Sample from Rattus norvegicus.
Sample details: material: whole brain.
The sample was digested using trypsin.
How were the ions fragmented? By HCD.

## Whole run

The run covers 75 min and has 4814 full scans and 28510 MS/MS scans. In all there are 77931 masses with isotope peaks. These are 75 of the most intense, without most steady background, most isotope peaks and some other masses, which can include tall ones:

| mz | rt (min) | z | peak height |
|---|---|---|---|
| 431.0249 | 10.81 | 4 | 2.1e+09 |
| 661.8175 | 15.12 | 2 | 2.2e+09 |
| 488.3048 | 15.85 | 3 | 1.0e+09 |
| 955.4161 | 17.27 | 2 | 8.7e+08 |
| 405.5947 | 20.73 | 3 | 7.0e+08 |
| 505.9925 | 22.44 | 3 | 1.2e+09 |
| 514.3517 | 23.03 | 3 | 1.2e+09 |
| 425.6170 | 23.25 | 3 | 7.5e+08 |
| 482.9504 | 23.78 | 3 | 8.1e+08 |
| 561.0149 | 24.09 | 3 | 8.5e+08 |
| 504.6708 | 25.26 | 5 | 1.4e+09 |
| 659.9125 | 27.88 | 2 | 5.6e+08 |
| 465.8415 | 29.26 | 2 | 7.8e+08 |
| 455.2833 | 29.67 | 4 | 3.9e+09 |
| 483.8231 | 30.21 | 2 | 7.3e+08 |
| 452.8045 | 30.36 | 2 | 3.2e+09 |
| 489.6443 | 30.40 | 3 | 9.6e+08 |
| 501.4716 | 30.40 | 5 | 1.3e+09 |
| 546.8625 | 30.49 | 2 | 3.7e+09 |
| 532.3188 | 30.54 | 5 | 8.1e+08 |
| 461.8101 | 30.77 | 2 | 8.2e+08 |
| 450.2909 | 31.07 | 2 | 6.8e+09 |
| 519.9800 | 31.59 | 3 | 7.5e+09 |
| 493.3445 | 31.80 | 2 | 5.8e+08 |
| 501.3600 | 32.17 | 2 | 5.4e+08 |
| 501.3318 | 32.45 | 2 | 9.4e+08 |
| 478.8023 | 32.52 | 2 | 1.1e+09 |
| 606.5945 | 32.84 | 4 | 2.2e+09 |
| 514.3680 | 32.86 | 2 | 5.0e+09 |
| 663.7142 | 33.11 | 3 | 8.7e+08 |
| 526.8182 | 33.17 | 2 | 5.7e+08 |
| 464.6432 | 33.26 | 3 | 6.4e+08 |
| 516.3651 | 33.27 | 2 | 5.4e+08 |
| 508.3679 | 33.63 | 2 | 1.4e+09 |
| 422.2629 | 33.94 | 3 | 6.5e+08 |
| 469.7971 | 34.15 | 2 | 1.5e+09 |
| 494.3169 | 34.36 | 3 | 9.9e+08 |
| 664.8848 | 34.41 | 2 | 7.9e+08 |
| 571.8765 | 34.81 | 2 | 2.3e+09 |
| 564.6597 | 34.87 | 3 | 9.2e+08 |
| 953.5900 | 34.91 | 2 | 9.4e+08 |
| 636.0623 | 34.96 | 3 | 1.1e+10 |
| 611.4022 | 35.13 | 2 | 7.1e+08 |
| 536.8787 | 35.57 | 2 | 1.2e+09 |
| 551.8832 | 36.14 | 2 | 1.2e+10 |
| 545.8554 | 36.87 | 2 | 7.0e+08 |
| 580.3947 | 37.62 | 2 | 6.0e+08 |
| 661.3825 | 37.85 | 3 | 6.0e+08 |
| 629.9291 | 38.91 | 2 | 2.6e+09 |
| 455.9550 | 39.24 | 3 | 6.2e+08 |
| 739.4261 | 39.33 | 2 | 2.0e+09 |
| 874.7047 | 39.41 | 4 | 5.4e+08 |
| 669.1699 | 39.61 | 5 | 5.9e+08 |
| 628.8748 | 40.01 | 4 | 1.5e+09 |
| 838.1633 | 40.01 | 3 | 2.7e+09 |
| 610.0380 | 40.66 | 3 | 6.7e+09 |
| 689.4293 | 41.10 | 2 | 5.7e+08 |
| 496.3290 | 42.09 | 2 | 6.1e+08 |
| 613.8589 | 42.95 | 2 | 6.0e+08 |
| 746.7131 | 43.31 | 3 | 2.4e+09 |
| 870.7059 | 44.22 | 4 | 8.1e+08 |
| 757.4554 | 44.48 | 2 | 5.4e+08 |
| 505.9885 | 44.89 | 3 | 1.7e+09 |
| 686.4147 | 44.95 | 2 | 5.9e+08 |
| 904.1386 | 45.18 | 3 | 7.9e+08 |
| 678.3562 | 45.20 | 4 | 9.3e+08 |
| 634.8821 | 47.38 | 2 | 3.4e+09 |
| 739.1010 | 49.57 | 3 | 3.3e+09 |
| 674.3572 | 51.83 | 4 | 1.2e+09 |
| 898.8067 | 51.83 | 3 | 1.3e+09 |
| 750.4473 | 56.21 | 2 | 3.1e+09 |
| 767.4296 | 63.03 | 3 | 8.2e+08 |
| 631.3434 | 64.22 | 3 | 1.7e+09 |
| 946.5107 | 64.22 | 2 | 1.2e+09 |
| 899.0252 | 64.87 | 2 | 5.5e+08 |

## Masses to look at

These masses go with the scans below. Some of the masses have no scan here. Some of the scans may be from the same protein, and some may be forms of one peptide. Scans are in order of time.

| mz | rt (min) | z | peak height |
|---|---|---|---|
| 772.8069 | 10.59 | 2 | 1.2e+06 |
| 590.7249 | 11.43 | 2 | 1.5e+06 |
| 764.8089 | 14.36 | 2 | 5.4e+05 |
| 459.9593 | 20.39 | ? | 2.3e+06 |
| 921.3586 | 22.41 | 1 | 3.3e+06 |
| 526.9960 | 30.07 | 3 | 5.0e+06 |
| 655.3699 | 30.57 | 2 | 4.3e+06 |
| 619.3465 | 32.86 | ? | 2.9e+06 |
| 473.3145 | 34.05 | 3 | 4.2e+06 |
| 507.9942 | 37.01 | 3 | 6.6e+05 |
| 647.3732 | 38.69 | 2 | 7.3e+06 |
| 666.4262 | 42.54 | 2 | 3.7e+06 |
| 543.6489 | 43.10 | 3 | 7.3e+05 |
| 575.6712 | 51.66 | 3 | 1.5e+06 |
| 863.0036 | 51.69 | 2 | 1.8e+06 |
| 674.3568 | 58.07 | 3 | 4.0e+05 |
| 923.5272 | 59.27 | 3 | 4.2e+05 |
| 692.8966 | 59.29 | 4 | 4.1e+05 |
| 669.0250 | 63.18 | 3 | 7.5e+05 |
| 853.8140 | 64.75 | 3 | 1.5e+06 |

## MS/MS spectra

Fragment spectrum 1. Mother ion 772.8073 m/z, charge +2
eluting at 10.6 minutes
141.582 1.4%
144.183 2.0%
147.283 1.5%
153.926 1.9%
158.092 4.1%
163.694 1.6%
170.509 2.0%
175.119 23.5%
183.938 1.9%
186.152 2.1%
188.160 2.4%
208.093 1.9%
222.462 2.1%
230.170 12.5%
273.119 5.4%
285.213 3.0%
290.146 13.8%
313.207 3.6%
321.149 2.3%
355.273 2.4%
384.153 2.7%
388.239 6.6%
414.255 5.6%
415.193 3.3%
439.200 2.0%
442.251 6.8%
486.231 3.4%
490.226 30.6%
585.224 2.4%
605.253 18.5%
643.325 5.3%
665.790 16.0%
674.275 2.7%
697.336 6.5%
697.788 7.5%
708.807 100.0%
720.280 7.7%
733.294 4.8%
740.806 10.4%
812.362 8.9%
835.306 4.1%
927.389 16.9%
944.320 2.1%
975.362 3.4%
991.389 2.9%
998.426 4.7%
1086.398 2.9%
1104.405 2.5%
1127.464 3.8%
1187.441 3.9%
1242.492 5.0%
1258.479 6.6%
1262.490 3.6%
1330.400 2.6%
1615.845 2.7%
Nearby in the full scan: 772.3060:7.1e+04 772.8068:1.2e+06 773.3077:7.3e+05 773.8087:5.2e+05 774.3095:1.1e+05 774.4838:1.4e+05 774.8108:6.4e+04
Likeliest peptide: [TMT6plex]-M[Oxidation]EGM[Oxidation]DDDAEDR, probability 0.99
From: Tight junction protein 2 (Tjp2, A0ABK0LFN1)
Fragment annotation: 490.226 (y4), 175.119 (y1), 605.253 (y5), 290.146 (y2), 230.170 (cleaved tag), 740.806 (parent-CH4SO^2), 720.280 (y6), 442.251 (b2-CH4SO), 273.119 (y2-NH3), 835.306 (y7), 158.092 (y1-NH3), 975.362 (y9-CH4SO), 991.389 (b7-CH4SO), 1104.405 (y10-CH4SO)

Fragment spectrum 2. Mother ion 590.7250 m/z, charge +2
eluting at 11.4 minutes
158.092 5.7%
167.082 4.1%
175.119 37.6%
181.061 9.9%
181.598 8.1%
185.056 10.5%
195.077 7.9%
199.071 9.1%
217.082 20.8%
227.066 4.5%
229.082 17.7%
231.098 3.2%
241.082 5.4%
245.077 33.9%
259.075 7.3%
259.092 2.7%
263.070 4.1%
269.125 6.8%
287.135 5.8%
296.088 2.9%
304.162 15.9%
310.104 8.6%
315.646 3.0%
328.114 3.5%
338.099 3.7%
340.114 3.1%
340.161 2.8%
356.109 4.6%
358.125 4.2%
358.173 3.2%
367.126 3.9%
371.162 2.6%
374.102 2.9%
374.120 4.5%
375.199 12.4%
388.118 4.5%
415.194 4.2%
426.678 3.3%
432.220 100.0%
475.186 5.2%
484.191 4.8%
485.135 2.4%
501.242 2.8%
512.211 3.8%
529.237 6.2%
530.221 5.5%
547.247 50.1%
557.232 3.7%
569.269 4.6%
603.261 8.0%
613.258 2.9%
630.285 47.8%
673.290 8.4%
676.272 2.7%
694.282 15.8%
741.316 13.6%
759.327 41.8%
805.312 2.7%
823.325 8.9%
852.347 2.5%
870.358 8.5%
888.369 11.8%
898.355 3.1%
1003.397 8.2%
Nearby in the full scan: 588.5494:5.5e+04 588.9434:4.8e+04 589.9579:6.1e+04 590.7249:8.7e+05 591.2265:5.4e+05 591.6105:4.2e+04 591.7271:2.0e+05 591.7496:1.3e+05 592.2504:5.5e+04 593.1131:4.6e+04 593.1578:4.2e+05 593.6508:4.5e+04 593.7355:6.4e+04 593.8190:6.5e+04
Likeliest peptide: [Acetyl]-ADEEM[Oxidation]DGAER, probability 0.99
From: E3 ubiquitin-protein ligase (Ubr1, D5MTG9)
Fragment annotation: 432.220 (y4), 547.247 (y5), 630.285 (y6-CH4SO), 759.327 (y7-CH4SO), 175.119 (y1), 245.077 (internal DE), 217.082 (internal DE-CO), 229.082 (b2), 304.162 (y2), 694.282 (y6), 375.199 (y3), 888.369 (y8-CH4SO), 823.325 (y7), 1003.397 (y9-CH4SO), 529.237 (y5-H2O), 287.135 (y2-NH3), 158.092 (y1-NH3), 530.221 (y5-NH3), 241.082 (internal EE-H2O), 356.109 (internal DEE-H2O), 227.066 (internal DE-H2O), 374.120 (internal DEE), 415.194 (y4-NH3), 358.125 (b3), 263.070 (internal M[Oxidation]D), 231.098 (internal EE-CO), 358.173 (y3-NH3), 340.114 (b3-H2O), 805.312 (y7-H2O), 259.092 (internal EE), 676.272 (y6-H2O)

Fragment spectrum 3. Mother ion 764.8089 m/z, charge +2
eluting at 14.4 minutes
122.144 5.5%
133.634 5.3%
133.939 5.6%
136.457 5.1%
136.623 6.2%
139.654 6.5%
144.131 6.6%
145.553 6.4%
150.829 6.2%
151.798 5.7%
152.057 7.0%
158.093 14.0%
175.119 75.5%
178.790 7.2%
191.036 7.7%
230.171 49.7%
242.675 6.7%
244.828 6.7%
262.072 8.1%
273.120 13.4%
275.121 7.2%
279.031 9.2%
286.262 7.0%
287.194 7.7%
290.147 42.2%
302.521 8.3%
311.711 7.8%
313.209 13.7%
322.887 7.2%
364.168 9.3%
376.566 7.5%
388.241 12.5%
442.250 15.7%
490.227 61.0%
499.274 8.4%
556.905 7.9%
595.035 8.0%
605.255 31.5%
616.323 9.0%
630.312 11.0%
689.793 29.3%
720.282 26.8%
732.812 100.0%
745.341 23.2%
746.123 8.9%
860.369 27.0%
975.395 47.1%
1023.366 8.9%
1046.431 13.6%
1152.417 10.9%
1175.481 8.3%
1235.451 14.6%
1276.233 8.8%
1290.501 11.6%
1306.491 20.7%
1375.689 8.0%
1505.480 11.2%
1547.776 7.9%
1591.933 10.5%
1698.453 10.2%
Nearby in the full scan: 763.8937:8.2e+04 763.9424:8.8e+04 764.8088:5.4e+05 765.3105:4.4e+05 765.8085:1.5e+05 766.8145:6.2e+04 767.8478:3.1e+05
Against scan 1, this peptide measures about 16.00 Da lighter. The peaks in common include that scan's y1, y2, y4, y5 and y6.
Likeliest peptide: [TMT6plex]-M[Oxidation]EGMDDDAEDR, probability 0.99
From: Tight junction protein 2 (Tjp2, A0ABK0LFN1)
Fragment annotation: 732.812 (parent-CH4SO^2), 175.119 (y1), 490.227 (y4), 230.171 (cleaved tag), 975.395 (b7-CH4SO), 290.147 (y2), 605.255 (y5), 860.369 (b6-CH4SO), 720.282 (y6), 745.341 (b5-CH4SO), 442.250 (b2-CH4SO), 158.093 (y1-NH3), 1046.431 (b8-CH4SO), 273.120 (y2-NH3), 1290.501 (b10-CH4SO), 630.312 (b4-CH4SO), 1152.417 (y10), 1023.366 (y9), 499.274 (b3-CH4SO), 1175.481 (b9-CH4SO)

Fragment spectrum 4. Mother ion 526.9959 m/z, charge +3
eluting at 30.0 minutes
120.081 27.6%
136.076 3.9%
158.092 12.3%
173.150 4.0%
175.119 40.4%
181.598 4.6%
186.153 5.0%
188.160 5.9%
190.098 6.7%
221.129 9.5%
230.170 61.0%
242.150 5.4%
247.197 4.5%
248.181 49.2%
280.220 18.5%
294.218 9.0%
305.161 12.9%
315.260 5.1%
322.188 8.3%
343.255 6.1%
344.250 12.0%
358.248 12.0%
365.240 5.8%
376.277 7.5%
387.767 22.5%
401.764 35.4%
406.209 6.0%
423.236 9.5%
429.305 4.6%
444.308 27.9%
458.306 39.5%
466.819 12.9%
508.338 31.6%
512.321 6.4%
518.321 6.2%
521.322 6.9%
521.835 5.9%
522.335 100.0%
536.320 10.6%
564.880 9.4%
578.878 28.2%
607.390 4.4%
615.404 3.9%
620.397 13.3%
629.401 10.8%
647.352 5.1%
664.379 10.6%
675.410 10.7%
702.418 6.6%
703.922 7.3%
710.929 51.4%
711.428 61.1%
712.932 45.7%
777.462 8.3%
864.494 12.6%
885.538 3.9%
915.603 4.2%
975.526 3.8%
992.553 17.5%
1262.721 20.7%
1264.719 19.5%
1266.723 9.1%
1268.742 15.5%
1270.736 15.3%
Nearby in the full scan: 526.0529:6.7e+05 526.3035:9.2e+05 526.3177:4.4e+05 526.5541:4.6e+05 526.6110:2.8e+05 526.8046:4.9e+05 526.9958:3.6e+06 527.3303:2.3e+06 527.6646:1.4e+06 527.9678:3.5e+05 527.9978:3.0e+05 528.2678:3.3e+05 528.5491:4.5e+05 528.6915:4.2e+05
Likeliest peptide: [TMT6plex]-K[TMT6plex]QSLQLTFR, probability 0.99
From: Zinc finger ZZ-type and EF-hand domain containing 1 (Zzef1, D3ZG78)
Fragment annotation: 522.335 (b5^2), 230.170 (cleaved tag), 175.119 (y1), 458.306 (b4^2), 401.764 (b3^2), 578.878 (b6^2), 120.081 (imm F), 992.553 (y8), 620.397 (b7-H2O^2), 305.161 (y2-NH3), 864.494 (y7), 158.092 (y1-NH3), 358.248 (b2^2), 629.401 (b7^2), 664.379 (y5), 536.320 (y4), 423.236 (y3), 294.218 (b1^2), 322.188 (y2), 777.462 (y6), 521.322 (parent-NH3^3), 406.209 (y3-NH3), 242.150 (internal LQ), 647.352 (y5-NH3), 915.603 (b4), 975.526 (y8-NH3)

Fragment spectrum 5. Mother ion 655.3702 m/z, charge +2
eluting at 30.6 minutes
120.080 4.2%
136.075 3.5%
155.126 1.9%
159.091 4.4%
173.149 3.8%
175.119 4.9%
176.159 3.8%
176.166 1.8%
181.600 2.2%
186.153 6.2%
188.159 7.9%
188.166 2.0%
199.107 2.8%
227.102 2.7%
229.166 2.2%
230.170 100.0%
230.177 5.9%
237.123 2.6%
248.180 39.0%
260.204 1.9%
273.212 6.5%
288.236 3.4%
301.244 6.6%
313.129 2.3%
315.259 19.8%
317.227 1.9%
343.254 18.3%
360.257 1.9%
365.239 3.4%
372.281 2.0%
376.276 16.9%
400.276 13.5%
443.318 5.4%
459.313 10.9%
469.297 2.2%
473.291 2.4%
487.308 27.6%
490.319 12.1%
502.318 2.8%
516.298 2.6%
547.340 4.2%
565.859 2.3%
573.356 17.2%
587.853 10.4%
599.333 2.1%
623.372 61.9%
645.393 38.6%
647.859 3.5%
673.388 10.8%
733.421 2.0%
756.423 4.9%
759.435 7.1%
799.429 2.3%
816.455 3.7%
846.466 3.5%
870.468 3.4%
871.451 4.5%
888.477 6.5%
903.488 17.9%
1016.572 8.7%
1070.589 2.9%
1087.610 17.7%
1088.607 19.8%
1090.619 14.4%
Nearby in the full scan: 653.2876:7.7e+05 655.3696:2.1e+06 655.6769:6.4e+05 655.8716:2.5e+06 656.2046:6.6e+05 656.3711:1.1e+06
Likeliest peptide: [TMT6plex]-LGSWM[Oxidation]NK[TMT6plex], probability 0.99
From: E3 ubiquitin-protein ligase (Ubr1, D5MTG9)
Fragment annotation: 230.170 (cleaved tag), 623.372 (parent-CH4SO^2), 645.393 (a4), 487.308 (b3), 315.259 (a1), 343.254 (b1), 903.488 (y6-CH4SO), 573.356 (y3-CH4SO), 376.276 (y1), 400.276 (b2), 490.319 (y2), 459.313 (a3), 673.388 (b4), 759.435 (y4-CH4SO), 756.423 (b5-CH4SO), 159.091 (imm W), 846.466 (y5-CH4SO), 870.468 (b6-CH4SO), 473.291 (y2-NH3), 469.297 (b3-H2O), 372.281 (a2)

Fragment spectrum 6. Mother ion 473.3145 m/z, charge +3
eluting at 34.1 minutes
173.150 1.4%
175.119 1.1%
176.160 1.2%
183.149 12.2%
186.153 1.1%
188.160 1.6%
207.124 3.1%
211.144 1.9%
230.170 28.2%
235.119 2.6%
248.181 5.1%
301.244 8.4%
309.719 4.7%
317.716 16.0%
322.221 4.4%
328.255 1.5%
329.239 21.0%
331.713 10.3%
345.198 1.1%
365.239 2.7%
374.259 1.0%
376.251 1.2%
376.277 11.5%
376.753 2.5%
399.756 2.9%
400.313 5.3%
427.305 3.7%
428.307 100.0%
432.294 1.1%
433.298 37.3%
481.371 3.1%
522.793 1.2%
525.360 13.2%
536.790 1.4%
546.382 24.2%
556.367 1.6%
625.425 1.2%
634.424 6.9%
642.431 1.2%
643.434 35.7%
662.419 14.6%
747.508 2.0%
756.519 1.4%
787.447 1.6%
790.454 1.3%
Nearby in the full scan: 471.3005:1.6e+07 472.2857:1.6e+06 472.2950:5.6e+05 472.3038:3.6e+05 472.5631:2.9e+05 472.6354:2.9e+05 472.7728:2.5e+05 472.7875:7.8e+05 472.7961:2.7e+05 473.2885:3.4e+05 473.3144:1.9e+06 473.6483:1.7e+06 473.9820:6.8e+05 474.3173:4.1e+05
Likeliest peptide: [TMT6plex]-VVPHLPLGK[TMT6plex], probability 0.99
From: Zinc finger ZZ-type and EF-hand domain containing 1 (Zzef1, D3ZG78)
Fragment annotation: 428.307 (b2), 433.298 (y2), 643.434 (y4), 230.170 (cleaved tag), 546.382 (y3), 329.239 (b1), 662.419 (b4), 525.360 (b3), 183.149 (internal LP-CO), 376.277 (y1), 331.713 (b4^2), 301.244 (a1), 634.424 (a4), 400.313 (a2), 322.221 (y4^2), 207.124 (internal PH-CO), 235.119 (internal PH), 211.144 (internal LP), 756.519 (y5), 625.425 (y4-H2O)

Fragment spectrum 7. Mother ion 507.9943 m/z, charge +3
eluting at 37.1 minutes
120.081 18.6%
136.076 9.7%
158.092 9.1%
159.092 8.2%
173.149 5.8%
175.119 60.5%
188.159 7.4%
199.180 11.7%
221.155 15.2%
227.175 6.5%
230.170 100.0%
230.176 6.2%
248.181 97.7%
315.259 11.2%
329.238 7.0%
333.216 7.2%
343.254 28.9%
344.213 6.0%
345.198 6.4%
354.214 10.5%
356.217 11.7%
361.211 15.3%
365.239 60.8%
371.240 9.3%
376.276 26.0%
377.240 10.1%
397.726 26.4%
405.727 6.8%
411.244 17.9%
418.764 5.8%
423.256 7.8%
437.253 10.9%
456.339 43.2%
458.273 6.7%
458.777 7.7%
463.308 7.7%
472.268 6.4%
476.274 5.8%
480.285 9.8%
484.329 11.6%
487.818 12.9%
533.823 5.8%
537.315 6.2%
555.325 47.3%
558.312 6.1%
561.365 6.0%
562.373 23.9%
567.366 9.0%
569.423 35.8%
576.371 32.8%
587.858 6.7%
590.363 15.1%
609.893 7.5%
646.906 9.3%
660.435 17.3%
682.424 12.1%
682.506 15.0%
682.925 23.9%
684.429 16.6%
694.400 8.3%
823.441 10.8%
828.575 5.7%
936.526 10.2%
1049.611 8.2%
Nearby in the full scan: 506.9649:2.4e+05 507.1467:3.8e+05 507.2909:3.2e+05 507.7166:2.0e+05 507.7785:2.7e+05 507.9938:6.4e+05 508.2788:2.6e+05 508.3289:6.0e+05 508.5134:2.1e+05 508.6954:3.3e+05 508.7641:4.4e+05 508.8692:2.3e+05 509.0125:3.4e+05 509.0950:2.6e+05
Likeliest peptide: [TMT6plex]-LLLLERPSPVR, probability 0.99
From: RNA-binding protein 15 (Rbm15, M0R3Z8)
Fragment annotation: 230.170 (cleaved tag), 175.119 (y1), 555.325 (y5), 456.339 (b2), 569.423 (b3), 576.371 (b8^2), 343.254 (b1), 590.363 (y10^2), 682.506 (b4), 356.217 (y6^2), 484.329 (b6^2), 315.259 (a1), 823.441 (y7-NH3), 354.214 (y3-NH3), 936.526 (y8-NH3), 371.240 (y3), 158.092 (y1-NH3), 567.366 (b8-H2O^2), 694.400 (y6-NH3), 1049.611 (y9-NH3), 458.273 (y4), 537.315 (y5-H2O), 533.823 (y9^2)

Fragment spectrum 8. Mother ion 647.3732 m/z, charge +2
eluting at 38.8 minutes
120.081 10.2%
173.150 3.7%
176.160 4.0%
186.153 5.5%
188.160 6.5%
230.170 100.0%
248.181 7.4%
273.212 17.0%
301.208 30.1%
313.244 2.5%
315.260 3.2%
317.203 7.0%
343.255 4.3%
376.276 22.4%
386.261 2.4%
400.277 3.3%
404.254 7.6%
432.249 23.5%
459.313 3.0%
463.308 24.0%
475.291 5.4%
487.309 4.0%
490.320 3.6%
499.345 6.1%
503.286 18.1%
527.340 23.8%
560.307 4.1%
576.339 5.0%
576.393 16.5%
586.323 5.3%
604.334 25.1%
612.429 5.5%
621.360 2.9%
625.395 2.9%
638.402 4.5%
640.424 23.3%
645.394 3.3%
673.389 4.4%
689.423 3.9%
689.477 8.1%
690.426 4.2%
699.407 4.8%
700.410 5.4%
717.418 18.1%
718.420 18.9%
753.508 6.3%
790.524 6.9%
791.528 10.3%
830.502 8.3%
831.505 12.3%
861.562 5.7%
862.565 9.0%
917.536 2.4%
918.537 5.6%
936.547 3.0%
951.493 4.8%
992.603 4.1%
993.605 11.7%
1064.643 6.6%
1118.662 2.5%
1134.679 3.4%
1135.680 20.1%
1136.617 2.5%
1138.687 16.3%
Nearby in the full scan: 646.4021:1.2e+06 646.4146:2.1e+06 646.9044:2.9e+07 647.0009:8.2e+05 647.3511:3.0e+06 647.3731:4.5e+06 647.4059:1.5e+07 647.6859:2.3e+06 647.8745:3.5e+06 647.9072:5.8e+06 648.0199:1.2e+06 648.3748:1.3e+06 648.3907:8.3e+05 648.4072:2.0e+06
Compared with scan 5, this peptide measures about 15.99 Da lighter. The peaks in common include that scan's b1, b2, b3, b4, y1 and y2.
Likeliest peptide: [TMT6plex]-LGSWMNK[TMT6plex], probability 0.90
From: E3 ubiquitin-protein ligase (Ubr1, D5MTG9)
Fragment annotation: 230.170 (cleaved tag), 604.334 (y3-NH3), 376.276 (y1), 951.493 (y6), 673.389 (b4), 343.255 (b1), 487.309 (b3), 490.320 (y2), 645.394 (a4), 400.277 (b2), 315.260 (a1), 459.313 (a3), 621.360 (y3)
Likely also present: [TMT6plex]-AMATLLSK[TMT6plex], 2+, precursor 646.90. Ions: 432.249 (b2), 463.308 (y2), 503.286 (b3), 576.393 (y3), 689.477 (y4), 717.418 (b5), 790.524 (y5), 830.502 (b6), 861.562 (y6), 917.536 (b7), 992.603 (y7)

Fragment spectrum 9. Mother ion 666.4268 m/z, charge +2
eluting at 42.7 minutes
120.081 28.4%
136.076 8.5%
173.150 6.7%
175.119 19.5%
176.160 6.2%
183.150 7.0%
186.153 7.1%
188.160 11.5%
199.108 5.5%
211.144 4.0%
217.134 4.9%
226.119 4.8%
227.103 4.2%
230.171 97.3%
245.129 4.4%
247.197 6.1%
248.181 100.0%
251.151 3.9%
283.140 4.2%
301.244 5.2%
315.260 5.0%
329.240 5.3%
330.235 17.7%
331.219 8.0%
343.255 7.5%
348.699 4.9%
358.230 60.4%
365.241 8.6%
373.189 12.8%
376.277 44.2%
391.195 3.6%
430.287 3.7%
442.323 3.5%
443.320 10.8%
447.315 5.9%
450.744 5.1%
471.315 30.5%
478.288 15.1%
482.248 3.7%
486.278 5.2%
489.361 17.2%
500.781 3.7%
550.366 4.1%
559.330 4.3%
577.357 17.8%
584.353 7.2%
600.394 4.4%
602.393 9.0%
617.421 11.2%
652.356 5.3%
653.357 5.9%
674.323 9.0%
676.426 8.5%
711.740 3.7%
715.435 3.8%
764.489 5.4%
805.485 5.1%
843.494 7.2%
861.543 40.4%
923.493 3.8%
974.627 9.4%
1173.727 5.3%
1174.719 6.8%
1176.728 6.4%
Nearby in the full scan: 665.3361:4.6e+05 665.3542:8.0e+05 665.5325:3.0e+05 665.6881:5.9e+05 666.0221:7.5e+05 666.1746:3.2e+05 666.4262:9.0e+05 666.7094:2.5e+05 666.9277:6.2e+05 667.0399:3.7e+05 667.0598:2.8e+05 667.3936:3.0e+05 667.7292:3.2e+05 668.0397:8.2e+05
Likeliest peptide: [TMT6plex]-QLPFQLK[TMT6plex], probability 0.99
From: Zinc finger ZZ-type and EF-hand domain containing 1 (Zzef1, D3ZG78)
Fragment annotation: 230.171 (cleaved tag), 358.230 (b1), 376.277 (y1), 861.543 (y5), 471.315 (b2), 120.081 (imm F), 330.235 (a1), 489.361 (y2), 373.189 (internal PFQ), 617.421 (y3), 443.320 (a2), 974.627 (y6), 843.494 (b5), 764.489 (y4), 600.394 (y3-NH3), 715.435 (b4)

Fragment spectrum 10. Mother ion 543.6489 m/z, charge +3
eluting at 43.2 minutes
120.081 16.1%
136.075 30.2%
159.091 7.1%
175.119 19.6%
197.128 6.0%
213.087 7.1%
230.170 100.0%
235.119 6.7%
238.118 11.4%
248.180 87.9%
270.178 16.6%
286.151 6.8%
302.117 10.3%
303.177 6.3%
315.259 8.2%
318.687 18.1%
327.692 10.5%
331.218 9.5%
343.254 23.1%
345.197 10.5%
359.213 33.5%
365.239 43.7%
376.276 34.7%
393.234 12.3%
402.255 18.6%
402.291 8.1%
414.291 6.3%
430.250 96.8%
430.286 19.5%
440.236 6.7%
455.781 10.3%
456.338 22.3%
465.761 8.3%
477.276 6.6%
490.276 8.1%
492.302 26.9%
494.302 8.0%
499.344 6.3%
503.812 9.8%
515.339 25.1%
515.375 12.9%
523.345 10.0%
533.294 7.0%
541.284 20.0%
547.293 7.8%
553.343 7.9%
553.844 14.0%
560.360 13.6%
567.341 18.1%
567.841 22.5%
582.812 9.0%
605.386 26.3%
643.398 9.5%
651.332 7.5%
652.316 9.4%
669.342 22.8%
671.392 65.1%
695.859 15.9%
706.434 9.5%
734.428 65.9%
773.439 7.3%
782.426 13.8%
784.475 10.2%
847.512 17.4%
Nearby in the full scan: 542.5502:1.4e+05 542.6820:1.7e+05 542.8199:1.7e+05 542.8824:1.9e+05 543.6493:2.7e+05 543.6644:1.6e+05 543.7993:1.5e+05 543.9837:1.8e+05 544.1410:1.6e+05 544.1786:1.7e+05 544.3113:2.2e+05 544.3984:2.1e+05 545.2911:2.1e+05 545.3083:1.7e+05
Likeliest peptide: [TMT6plex]-YVLELLQTHQR, probability 0.99
From: Transmembrane protein 53 (Tmem53, A0ABK0L8W6)
Fragment annotation: 230.170 (cleaved tag), 734.428 (b4), 365.239 (a1), 136.075 (imm Y), 492.302 (b2), 605.386 (b3), 669.342 (y5), 541.284 (y4), 175.119 (y1), 847.512 (b5), 782.426 (y6), 393.234 (b1), 706.434 (a4), 652.316 (y5-NH3), 651.332 (y5-H2O), 286.151 (y2-NH3), 440.236 (y3), 303.177 (y2)

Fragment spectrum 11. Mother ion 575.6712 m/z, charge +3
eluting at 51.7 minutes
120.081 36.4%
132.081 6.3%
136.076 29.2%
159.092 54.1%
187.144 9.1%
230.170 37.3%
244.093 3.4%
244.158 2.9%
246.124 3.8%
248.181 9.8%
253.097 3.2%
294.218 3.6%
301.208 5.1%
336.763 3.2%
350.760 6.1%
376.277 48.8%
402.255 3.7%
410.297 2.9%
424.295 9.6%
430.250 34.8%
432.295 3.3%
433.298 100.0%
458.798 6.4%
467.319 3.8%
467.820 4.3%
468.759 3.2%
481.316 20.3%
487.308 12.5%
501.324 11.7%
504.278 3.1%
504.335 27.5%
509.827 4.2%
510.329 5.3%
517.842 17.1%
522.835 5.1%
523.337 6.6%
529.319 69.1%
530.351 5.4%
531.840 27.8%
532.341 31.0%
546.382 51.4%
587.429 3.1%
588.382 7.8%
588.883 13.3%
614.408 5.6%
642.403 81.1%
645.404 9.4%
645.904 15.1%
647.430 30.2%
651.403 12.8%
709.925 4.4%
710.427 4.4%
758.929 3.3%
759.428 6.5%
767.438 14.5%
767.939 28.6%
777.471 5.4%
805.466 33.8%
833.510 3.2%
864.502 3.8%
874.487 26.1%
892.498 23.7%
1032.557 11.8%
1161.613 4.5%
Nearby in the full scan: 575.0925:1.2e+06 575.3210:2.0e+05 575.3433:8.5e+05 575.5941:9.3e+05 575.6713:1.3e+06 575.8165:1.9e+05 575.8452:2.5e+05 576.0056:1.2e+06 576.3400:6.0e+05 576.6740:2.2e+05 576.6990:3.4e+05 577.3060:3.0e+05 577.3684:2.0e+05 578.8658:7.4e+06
Likeliest peptide: [TMT6plex]-AEVIYSWTLGK[TMT6plex], probability 0.99
From: Gamma-aminobutyric acid receptor subunit alpha-3 (Gabra3, P20236)
Fragment annotation: 433.298 (y2), 642.403 (b4), 529.319 (b3), 159.092 (imm W), 546.382 (y3), 376.277 (y1), 230.170 (cleaved tag), 430.250 (b2), 805.466 (b5), 647.430 (y4), 136.076 (imm Y), 874.487 (b6-H2O), 892.498 (b6), 501.324 (a3), 614.408 (a4), 777.471 (a5), 301.208 (b1), 1161.613 (b8-H2O), 864.502 (a6), 402.255 (a2), 833.510 (y5)

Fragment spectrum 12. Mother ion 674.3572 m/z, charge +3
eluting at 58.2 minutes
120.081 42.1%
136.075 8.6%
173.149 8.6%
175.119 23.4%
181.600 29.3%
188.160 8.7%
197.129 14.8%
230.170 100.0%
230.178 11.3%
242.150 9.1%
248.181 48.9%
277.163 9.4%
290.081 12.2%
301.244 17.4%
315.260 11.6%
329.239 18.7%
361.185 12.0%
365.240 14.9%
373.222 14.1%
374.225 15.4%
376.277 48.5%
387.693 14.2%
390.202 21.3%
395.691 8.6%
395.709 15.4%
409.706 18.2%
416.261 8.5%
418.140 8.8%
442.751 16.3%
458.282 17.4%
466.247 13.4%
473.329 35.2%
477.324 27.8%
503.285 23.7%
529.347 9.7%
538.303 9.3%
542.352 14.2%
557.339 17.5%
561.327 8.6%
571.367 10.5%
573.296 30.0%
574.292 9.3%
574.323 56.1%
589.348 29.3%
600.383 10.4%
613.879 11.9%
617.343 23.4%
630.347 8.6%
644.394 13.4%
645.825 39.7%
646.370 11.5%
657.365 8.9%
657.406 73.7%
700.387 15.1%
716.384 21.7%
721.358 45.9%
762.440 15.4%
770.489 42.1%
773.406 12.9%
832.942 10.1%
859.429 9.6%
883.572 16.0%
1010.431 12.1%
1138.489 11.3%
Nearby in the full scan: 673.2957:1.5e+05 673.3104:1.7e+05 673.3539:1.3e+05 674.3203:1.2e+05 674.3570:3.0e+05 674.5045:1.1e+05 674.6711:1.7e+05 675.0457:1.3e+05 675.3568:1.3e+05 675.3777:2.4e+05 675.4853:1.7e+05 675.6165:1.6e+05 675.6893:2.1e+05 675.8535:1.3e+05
Likeliest peptide: [TMT6plex]-C[Carbamidomethyl]LAM[Oxidation]C[Carbamidomethyl]EQILGALLQR, probability 0.99
From: N-acylglucosamine 2-epimerase (Renbp, P51607)
Fragment annotation: 230.170 (cleaved tag), 657.406 (y6), 574.323 (b3), 721.358 (b4), 770.489 (y7), 503.285 (b2), 175.119 (y1), 390.202 (b1), 883.572 (y8), 1010.431 (b6), 1138.489 (b7), 600.383 (y5), 529.347 (y4), 242.150 (internal LGA), 657.365 (b4-CH4SO), 418.140 (internal C[Carbamidomethyl]EQ), 416.261 (y3)

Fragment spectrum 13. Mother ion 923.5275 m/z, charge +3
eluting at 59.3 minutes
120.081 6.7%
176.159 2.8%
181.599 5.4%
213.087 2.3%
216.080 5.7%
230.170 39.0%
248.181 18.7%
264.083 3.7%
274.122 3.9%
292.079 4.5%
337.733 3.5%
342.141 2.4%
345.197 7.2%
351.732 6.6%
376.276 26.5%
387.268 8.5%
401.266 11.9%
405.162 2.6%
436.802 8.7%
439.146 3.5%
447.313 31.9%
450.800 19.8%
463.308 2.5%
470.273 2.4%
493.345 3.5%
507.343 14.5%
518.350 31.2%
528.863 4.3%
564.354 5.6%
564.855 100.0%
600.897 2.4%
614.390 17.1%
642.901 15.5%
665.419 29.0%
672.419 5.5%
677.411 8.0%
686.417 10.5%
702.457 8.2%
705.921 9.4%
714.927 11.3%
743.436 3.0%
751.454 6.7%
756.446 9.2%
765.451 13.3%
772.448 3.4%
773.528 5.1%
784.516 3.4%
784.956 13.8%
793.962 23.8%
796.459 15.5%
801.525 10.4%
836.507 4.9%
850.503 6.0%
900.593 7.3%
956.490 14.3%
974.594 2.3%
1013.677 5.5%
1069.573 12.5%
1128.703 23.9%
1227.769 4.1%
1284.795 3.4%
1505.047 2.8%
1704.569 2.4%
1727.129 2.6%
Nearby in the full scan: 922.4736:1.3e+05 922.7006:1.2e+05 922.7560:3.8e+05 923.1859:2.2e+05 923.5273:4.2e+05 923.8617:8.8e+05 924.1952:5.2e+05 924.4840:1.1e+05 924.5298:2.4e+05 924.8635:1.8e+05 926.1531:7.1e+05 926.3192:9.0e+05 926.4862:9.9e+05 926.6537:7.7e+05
Likeliest peptide: [TMT6plex]-DK[TMT6plex]VVLDVGSGTGILC[Carbamidomethyl]MFAAK[TMT6plex], probability 0.99
From: Protein arginine N-methyltransferase 1 (Prmt1, Q63009)
Fragment annotation: 564.855 (b6^2), 230.170 (cleaved tag), 447.313 (y2), 518.350 (y3), 665.419 (y4), 376.276 (y1), 1128.703 (b6), 793.962 (b12^2), 450.800 (b4^2), 614.390 (b7^2), 796.459 (y5), 642.901 (b8^2), 507.343 (b5^2), 956.490 (y6), 784.956 (b12-H2O^2), 765.451 (b11^2), 1069.573 (y7), 401.266 (b3^2), 714.927 (b10^2), 686.417 (b9^2), 801.525 (b3), 705.921 (b10-H2O^2), 756.446 (b11-H2O^2), 702.457 (b2), 677.411 (b9-H2O^2), 900.593 (b4), 345.197 (b1), 120.081 (imm F), 351.732 (b2^2), 850.503 (b13^2), 1013.677 (b5), 773.528 (a3), 292.079 (internal C[Carbamidomethyl]M), 1227.769 (b7), 274.122 (internal LC[Carbamidomethyl]), 264.083 (internal C[Carbamidomethyl]M-CO), 439.146 (internal C[Carbamidomethyl]MF), 1284.795 (b8), 405.162 (internal LC[Carbamidomethyl]M)

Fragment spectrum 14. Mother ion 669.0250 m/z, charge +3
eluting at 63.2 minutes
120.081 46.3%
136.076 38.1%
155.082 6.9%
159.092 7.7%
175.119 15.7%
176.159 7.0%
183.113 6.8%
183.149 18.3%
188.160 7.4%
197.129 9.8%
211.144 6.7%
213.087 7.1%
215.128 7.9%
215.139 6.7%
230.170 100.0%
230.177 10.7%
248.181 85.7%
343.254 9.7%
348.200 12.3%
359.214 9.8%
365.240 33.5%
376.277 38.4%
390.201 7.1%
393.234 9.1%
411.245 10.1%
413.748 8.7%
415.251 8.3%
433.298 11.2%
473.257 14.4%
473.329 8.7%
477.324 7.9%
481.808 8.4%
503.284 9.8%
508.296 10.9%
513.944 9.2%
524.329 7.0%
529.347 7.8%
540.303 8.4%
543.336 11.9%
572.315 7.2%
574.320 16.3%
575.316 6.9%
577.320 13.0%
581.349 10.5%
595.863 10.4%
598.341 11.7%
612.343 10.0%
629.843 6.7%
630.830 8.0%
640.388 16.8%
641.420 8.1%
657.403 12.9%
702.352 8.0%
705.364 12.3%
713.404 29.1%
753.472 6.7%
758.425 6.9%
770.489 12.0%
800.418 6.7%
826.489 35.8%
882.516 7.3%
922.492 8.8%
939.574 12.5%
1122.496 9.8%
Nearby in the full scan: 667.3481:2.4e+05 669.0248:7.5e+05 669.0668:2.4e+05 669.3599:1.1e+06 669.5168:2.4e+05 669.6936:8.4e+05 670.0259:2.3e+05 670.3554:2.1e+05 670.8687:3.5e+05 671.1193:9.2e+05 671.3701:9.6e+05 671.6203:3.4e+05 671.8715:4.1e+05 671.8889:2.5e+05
Against scan 12, this peptide measures about 16.00 Da lighter. Shared peaks include that scan's b1, b2, b3, y1, y4, y6 and y7. Shifted by that mass: that scan's b4 to 705.364, b7 to 1122.496.
Likeliest peptide: [TMT6plex]-C[Carbamidomethyl]LAMC[Carbamidomethyl]EQILGALLQR, probability 0.90
From: N-acylglucosamine 2-epimerase (Renbp, P51607)
Fragment annotation: 230.170 (cleaved tag), 574.320 (b3), 175.119 (y1), 657.403 (y6), 705.364 (b4), 770.489 (y7), 1122.496 (b7), 503.284 (b2), 529.347 (y4), 390.201 (b1)

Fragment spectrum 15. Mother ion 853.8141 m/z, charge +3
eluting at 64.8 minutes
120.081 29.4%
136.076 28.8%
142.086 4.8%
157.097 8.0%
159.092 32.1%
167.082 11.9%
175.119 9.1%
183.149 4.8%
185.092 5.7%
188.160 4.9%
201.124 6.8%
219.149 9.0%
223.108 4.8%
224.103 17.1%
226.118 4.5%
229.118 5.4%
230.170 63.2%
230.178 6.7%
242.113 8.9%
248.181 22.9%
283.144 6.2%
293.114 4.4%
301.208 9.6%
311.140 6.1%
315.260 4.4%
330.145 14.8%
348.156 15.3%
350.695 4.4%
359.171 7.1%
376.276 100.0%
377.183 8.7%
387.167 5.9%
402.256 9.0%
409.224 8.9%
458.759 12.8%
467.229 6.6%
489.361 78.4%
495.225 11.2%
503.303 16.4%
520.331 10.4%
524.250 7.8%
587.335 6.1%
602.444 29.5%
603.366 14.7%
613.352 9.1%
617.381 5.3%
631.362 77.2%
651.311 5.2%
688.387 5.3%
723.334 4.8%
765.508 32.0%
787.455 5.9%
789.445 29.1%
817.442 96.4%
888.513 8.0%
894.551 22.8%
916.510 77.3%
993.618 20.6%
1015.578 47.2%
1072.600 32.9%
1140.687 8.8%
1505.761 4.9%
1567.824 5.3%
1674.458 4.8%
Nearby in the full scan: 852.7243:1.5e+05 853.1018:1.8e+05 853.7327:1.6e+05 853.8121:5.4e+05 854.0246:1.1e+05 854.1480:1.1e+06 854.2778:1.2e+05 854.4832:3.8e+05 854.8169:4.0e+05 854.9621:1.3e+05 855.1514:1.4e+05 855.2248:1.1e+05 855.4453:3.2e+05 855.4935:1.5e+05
Likeliest peptide: [TMT6plex]-ATTQWVVGPSYFVEYLIK[TMT6plex], probability 0.99
From: Fetuin-B (Fetub, Q9QX79)
Fragment annotation: 376.276 (y1), 817.442 (b5), 489.361 (y2), 916.510 (b6), 631.362 (b4), 230.170 (cleaved tag), 1015.578 (b7), 1072.600 (b8), 159.092 (imm W), 765.508 (y4), 602.444 (y3), 120.081 (imm F), 789.445 (a5), 136.076 (imm Y), 894.551 (y5), 993.618 (y6), 224.103 (internal GPS-H2O), 503.303 (b3), 348.156 (internal PSY), 330.145 (internal PSY-H2O), 603.366 (a4), 167.082 (internal PS-H2O), 495.225 (internal PSYF), 301.208 (b1), 613.352 (b4-H2O), 402.256 (b2), 242.113 (internal GPS), 1140.687 (y7), 888.513 (a6), 157.097 (internal VG), 201.124 (internal VE-CO), 283.144 (internal YF-CO), 311.140 (internal YF), 185.092 (internal PS), 229.118 (internal VE), 723.334 (internal PSYFVE), 293.114 (internal EY)

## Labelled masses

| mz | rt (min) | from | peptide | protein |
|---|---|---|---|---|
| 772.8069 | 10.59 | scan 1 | [TMT6plex]-M[Oxidation]EGM[Oxidation]DDDAEDR | Tjp2 |
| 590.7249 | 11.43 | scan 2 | [Acetyl]-ADEEM[Oxidation]DGAER | Ubr1 |
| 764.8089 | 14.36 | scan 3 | [TMT6plex]-M[Oxidation]EGMDDDAEDR | Tjp2 |
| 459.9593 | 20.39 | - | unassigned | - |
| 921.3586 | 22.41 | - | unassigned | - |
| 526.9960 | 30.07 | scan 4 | [TMT6plex]-K[TMT6plex]QSLQLTFR | Zzef1 |
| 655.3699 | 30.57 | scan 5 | [TMT6plex]-LGSWM[Oxidation]NK[TMT6plex] | Ubr1 |
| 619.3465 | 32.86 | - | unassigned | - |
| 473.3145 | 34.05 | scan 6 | [TMT6plex]-VVPHLPLGK[TMT6plex] | Zzef1 |
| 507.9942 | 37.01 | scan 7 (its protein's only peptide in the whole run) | [TMT6plex]-LLLLERPSPVR | Rbm15 (rests on one peptide) |
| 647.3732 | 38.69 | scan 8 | [TMT6plex]-LGSWMNK[TMT6plex] | Ubr1 |
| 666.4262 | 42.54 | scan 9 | [TMT6plex]-QLPFQLK[TMT6plex] | Zzef1 |
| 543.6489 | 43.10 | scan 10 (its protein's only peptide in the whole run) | [TMT6plex]-YVLELLQTHQR | Tmem53 (rests on one peptide) |
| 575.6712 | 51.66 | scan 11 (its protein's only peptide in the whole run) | [TMT6plex]-AEVIYSWTLGK[TMT6plex] | Gabra3 (rests on one peptide) |
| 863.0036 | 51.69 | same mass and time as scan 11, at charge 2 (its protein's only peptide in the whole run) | [TMT6plex]-AEVIYSWTLGK[TMT6plex] | Gabra3 (rests on one peptide) |
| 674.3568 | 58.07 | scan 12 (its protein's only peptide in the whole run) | [TMT6plex]-C[Carbamidomethyl]LAM[Oxidation]C[Carbamidomethyl]EQILGALLQR | Renbp (rests on one peptide) |
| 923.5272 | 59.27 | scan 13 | [TMT6plex]-DK[TMT6plex]VVLDVGSGTGILC[Carbamidomethyl]MFAAK[TMT6plex] | Prmt1 |
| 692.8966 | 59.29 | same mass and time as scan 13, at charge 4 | [TMT6plex]-DK[TMT6plex]VVLDVGSGTGILC[Carbamidomethyl]MFAAK[TMT6plex] | Prmt1 |
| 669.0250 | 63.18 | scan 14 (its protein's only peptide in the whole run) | [TMT6plex]-C[Carbamidomethyl]LAMC[Carbamidomethyl]EQILGALLQR | Renbp (rests on one peptide) |
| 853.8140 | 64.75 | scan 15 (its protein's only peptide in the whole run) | [TMT6plex]-ATTQWVVGPSYFVEYLIK[TMT6plex] | Fetub (rests on one peptide) |

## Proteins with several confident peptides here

- Scans 2, 5 and 8: 2 peptides of E3 ubiquitin-protein ligase (Ubr1, D5MTG9). These scans cover residues 2-11 and 317-323 of its 1757 residues.
- Scans 4, 6 and 9: 3 peptides of Zinc finger ZZ-type and EF-hand domain containing 1 (Zzef1, D3ZG78). These scans cover residues 890-898, 2236-2242 and 2822-2830 of its 2965 residues.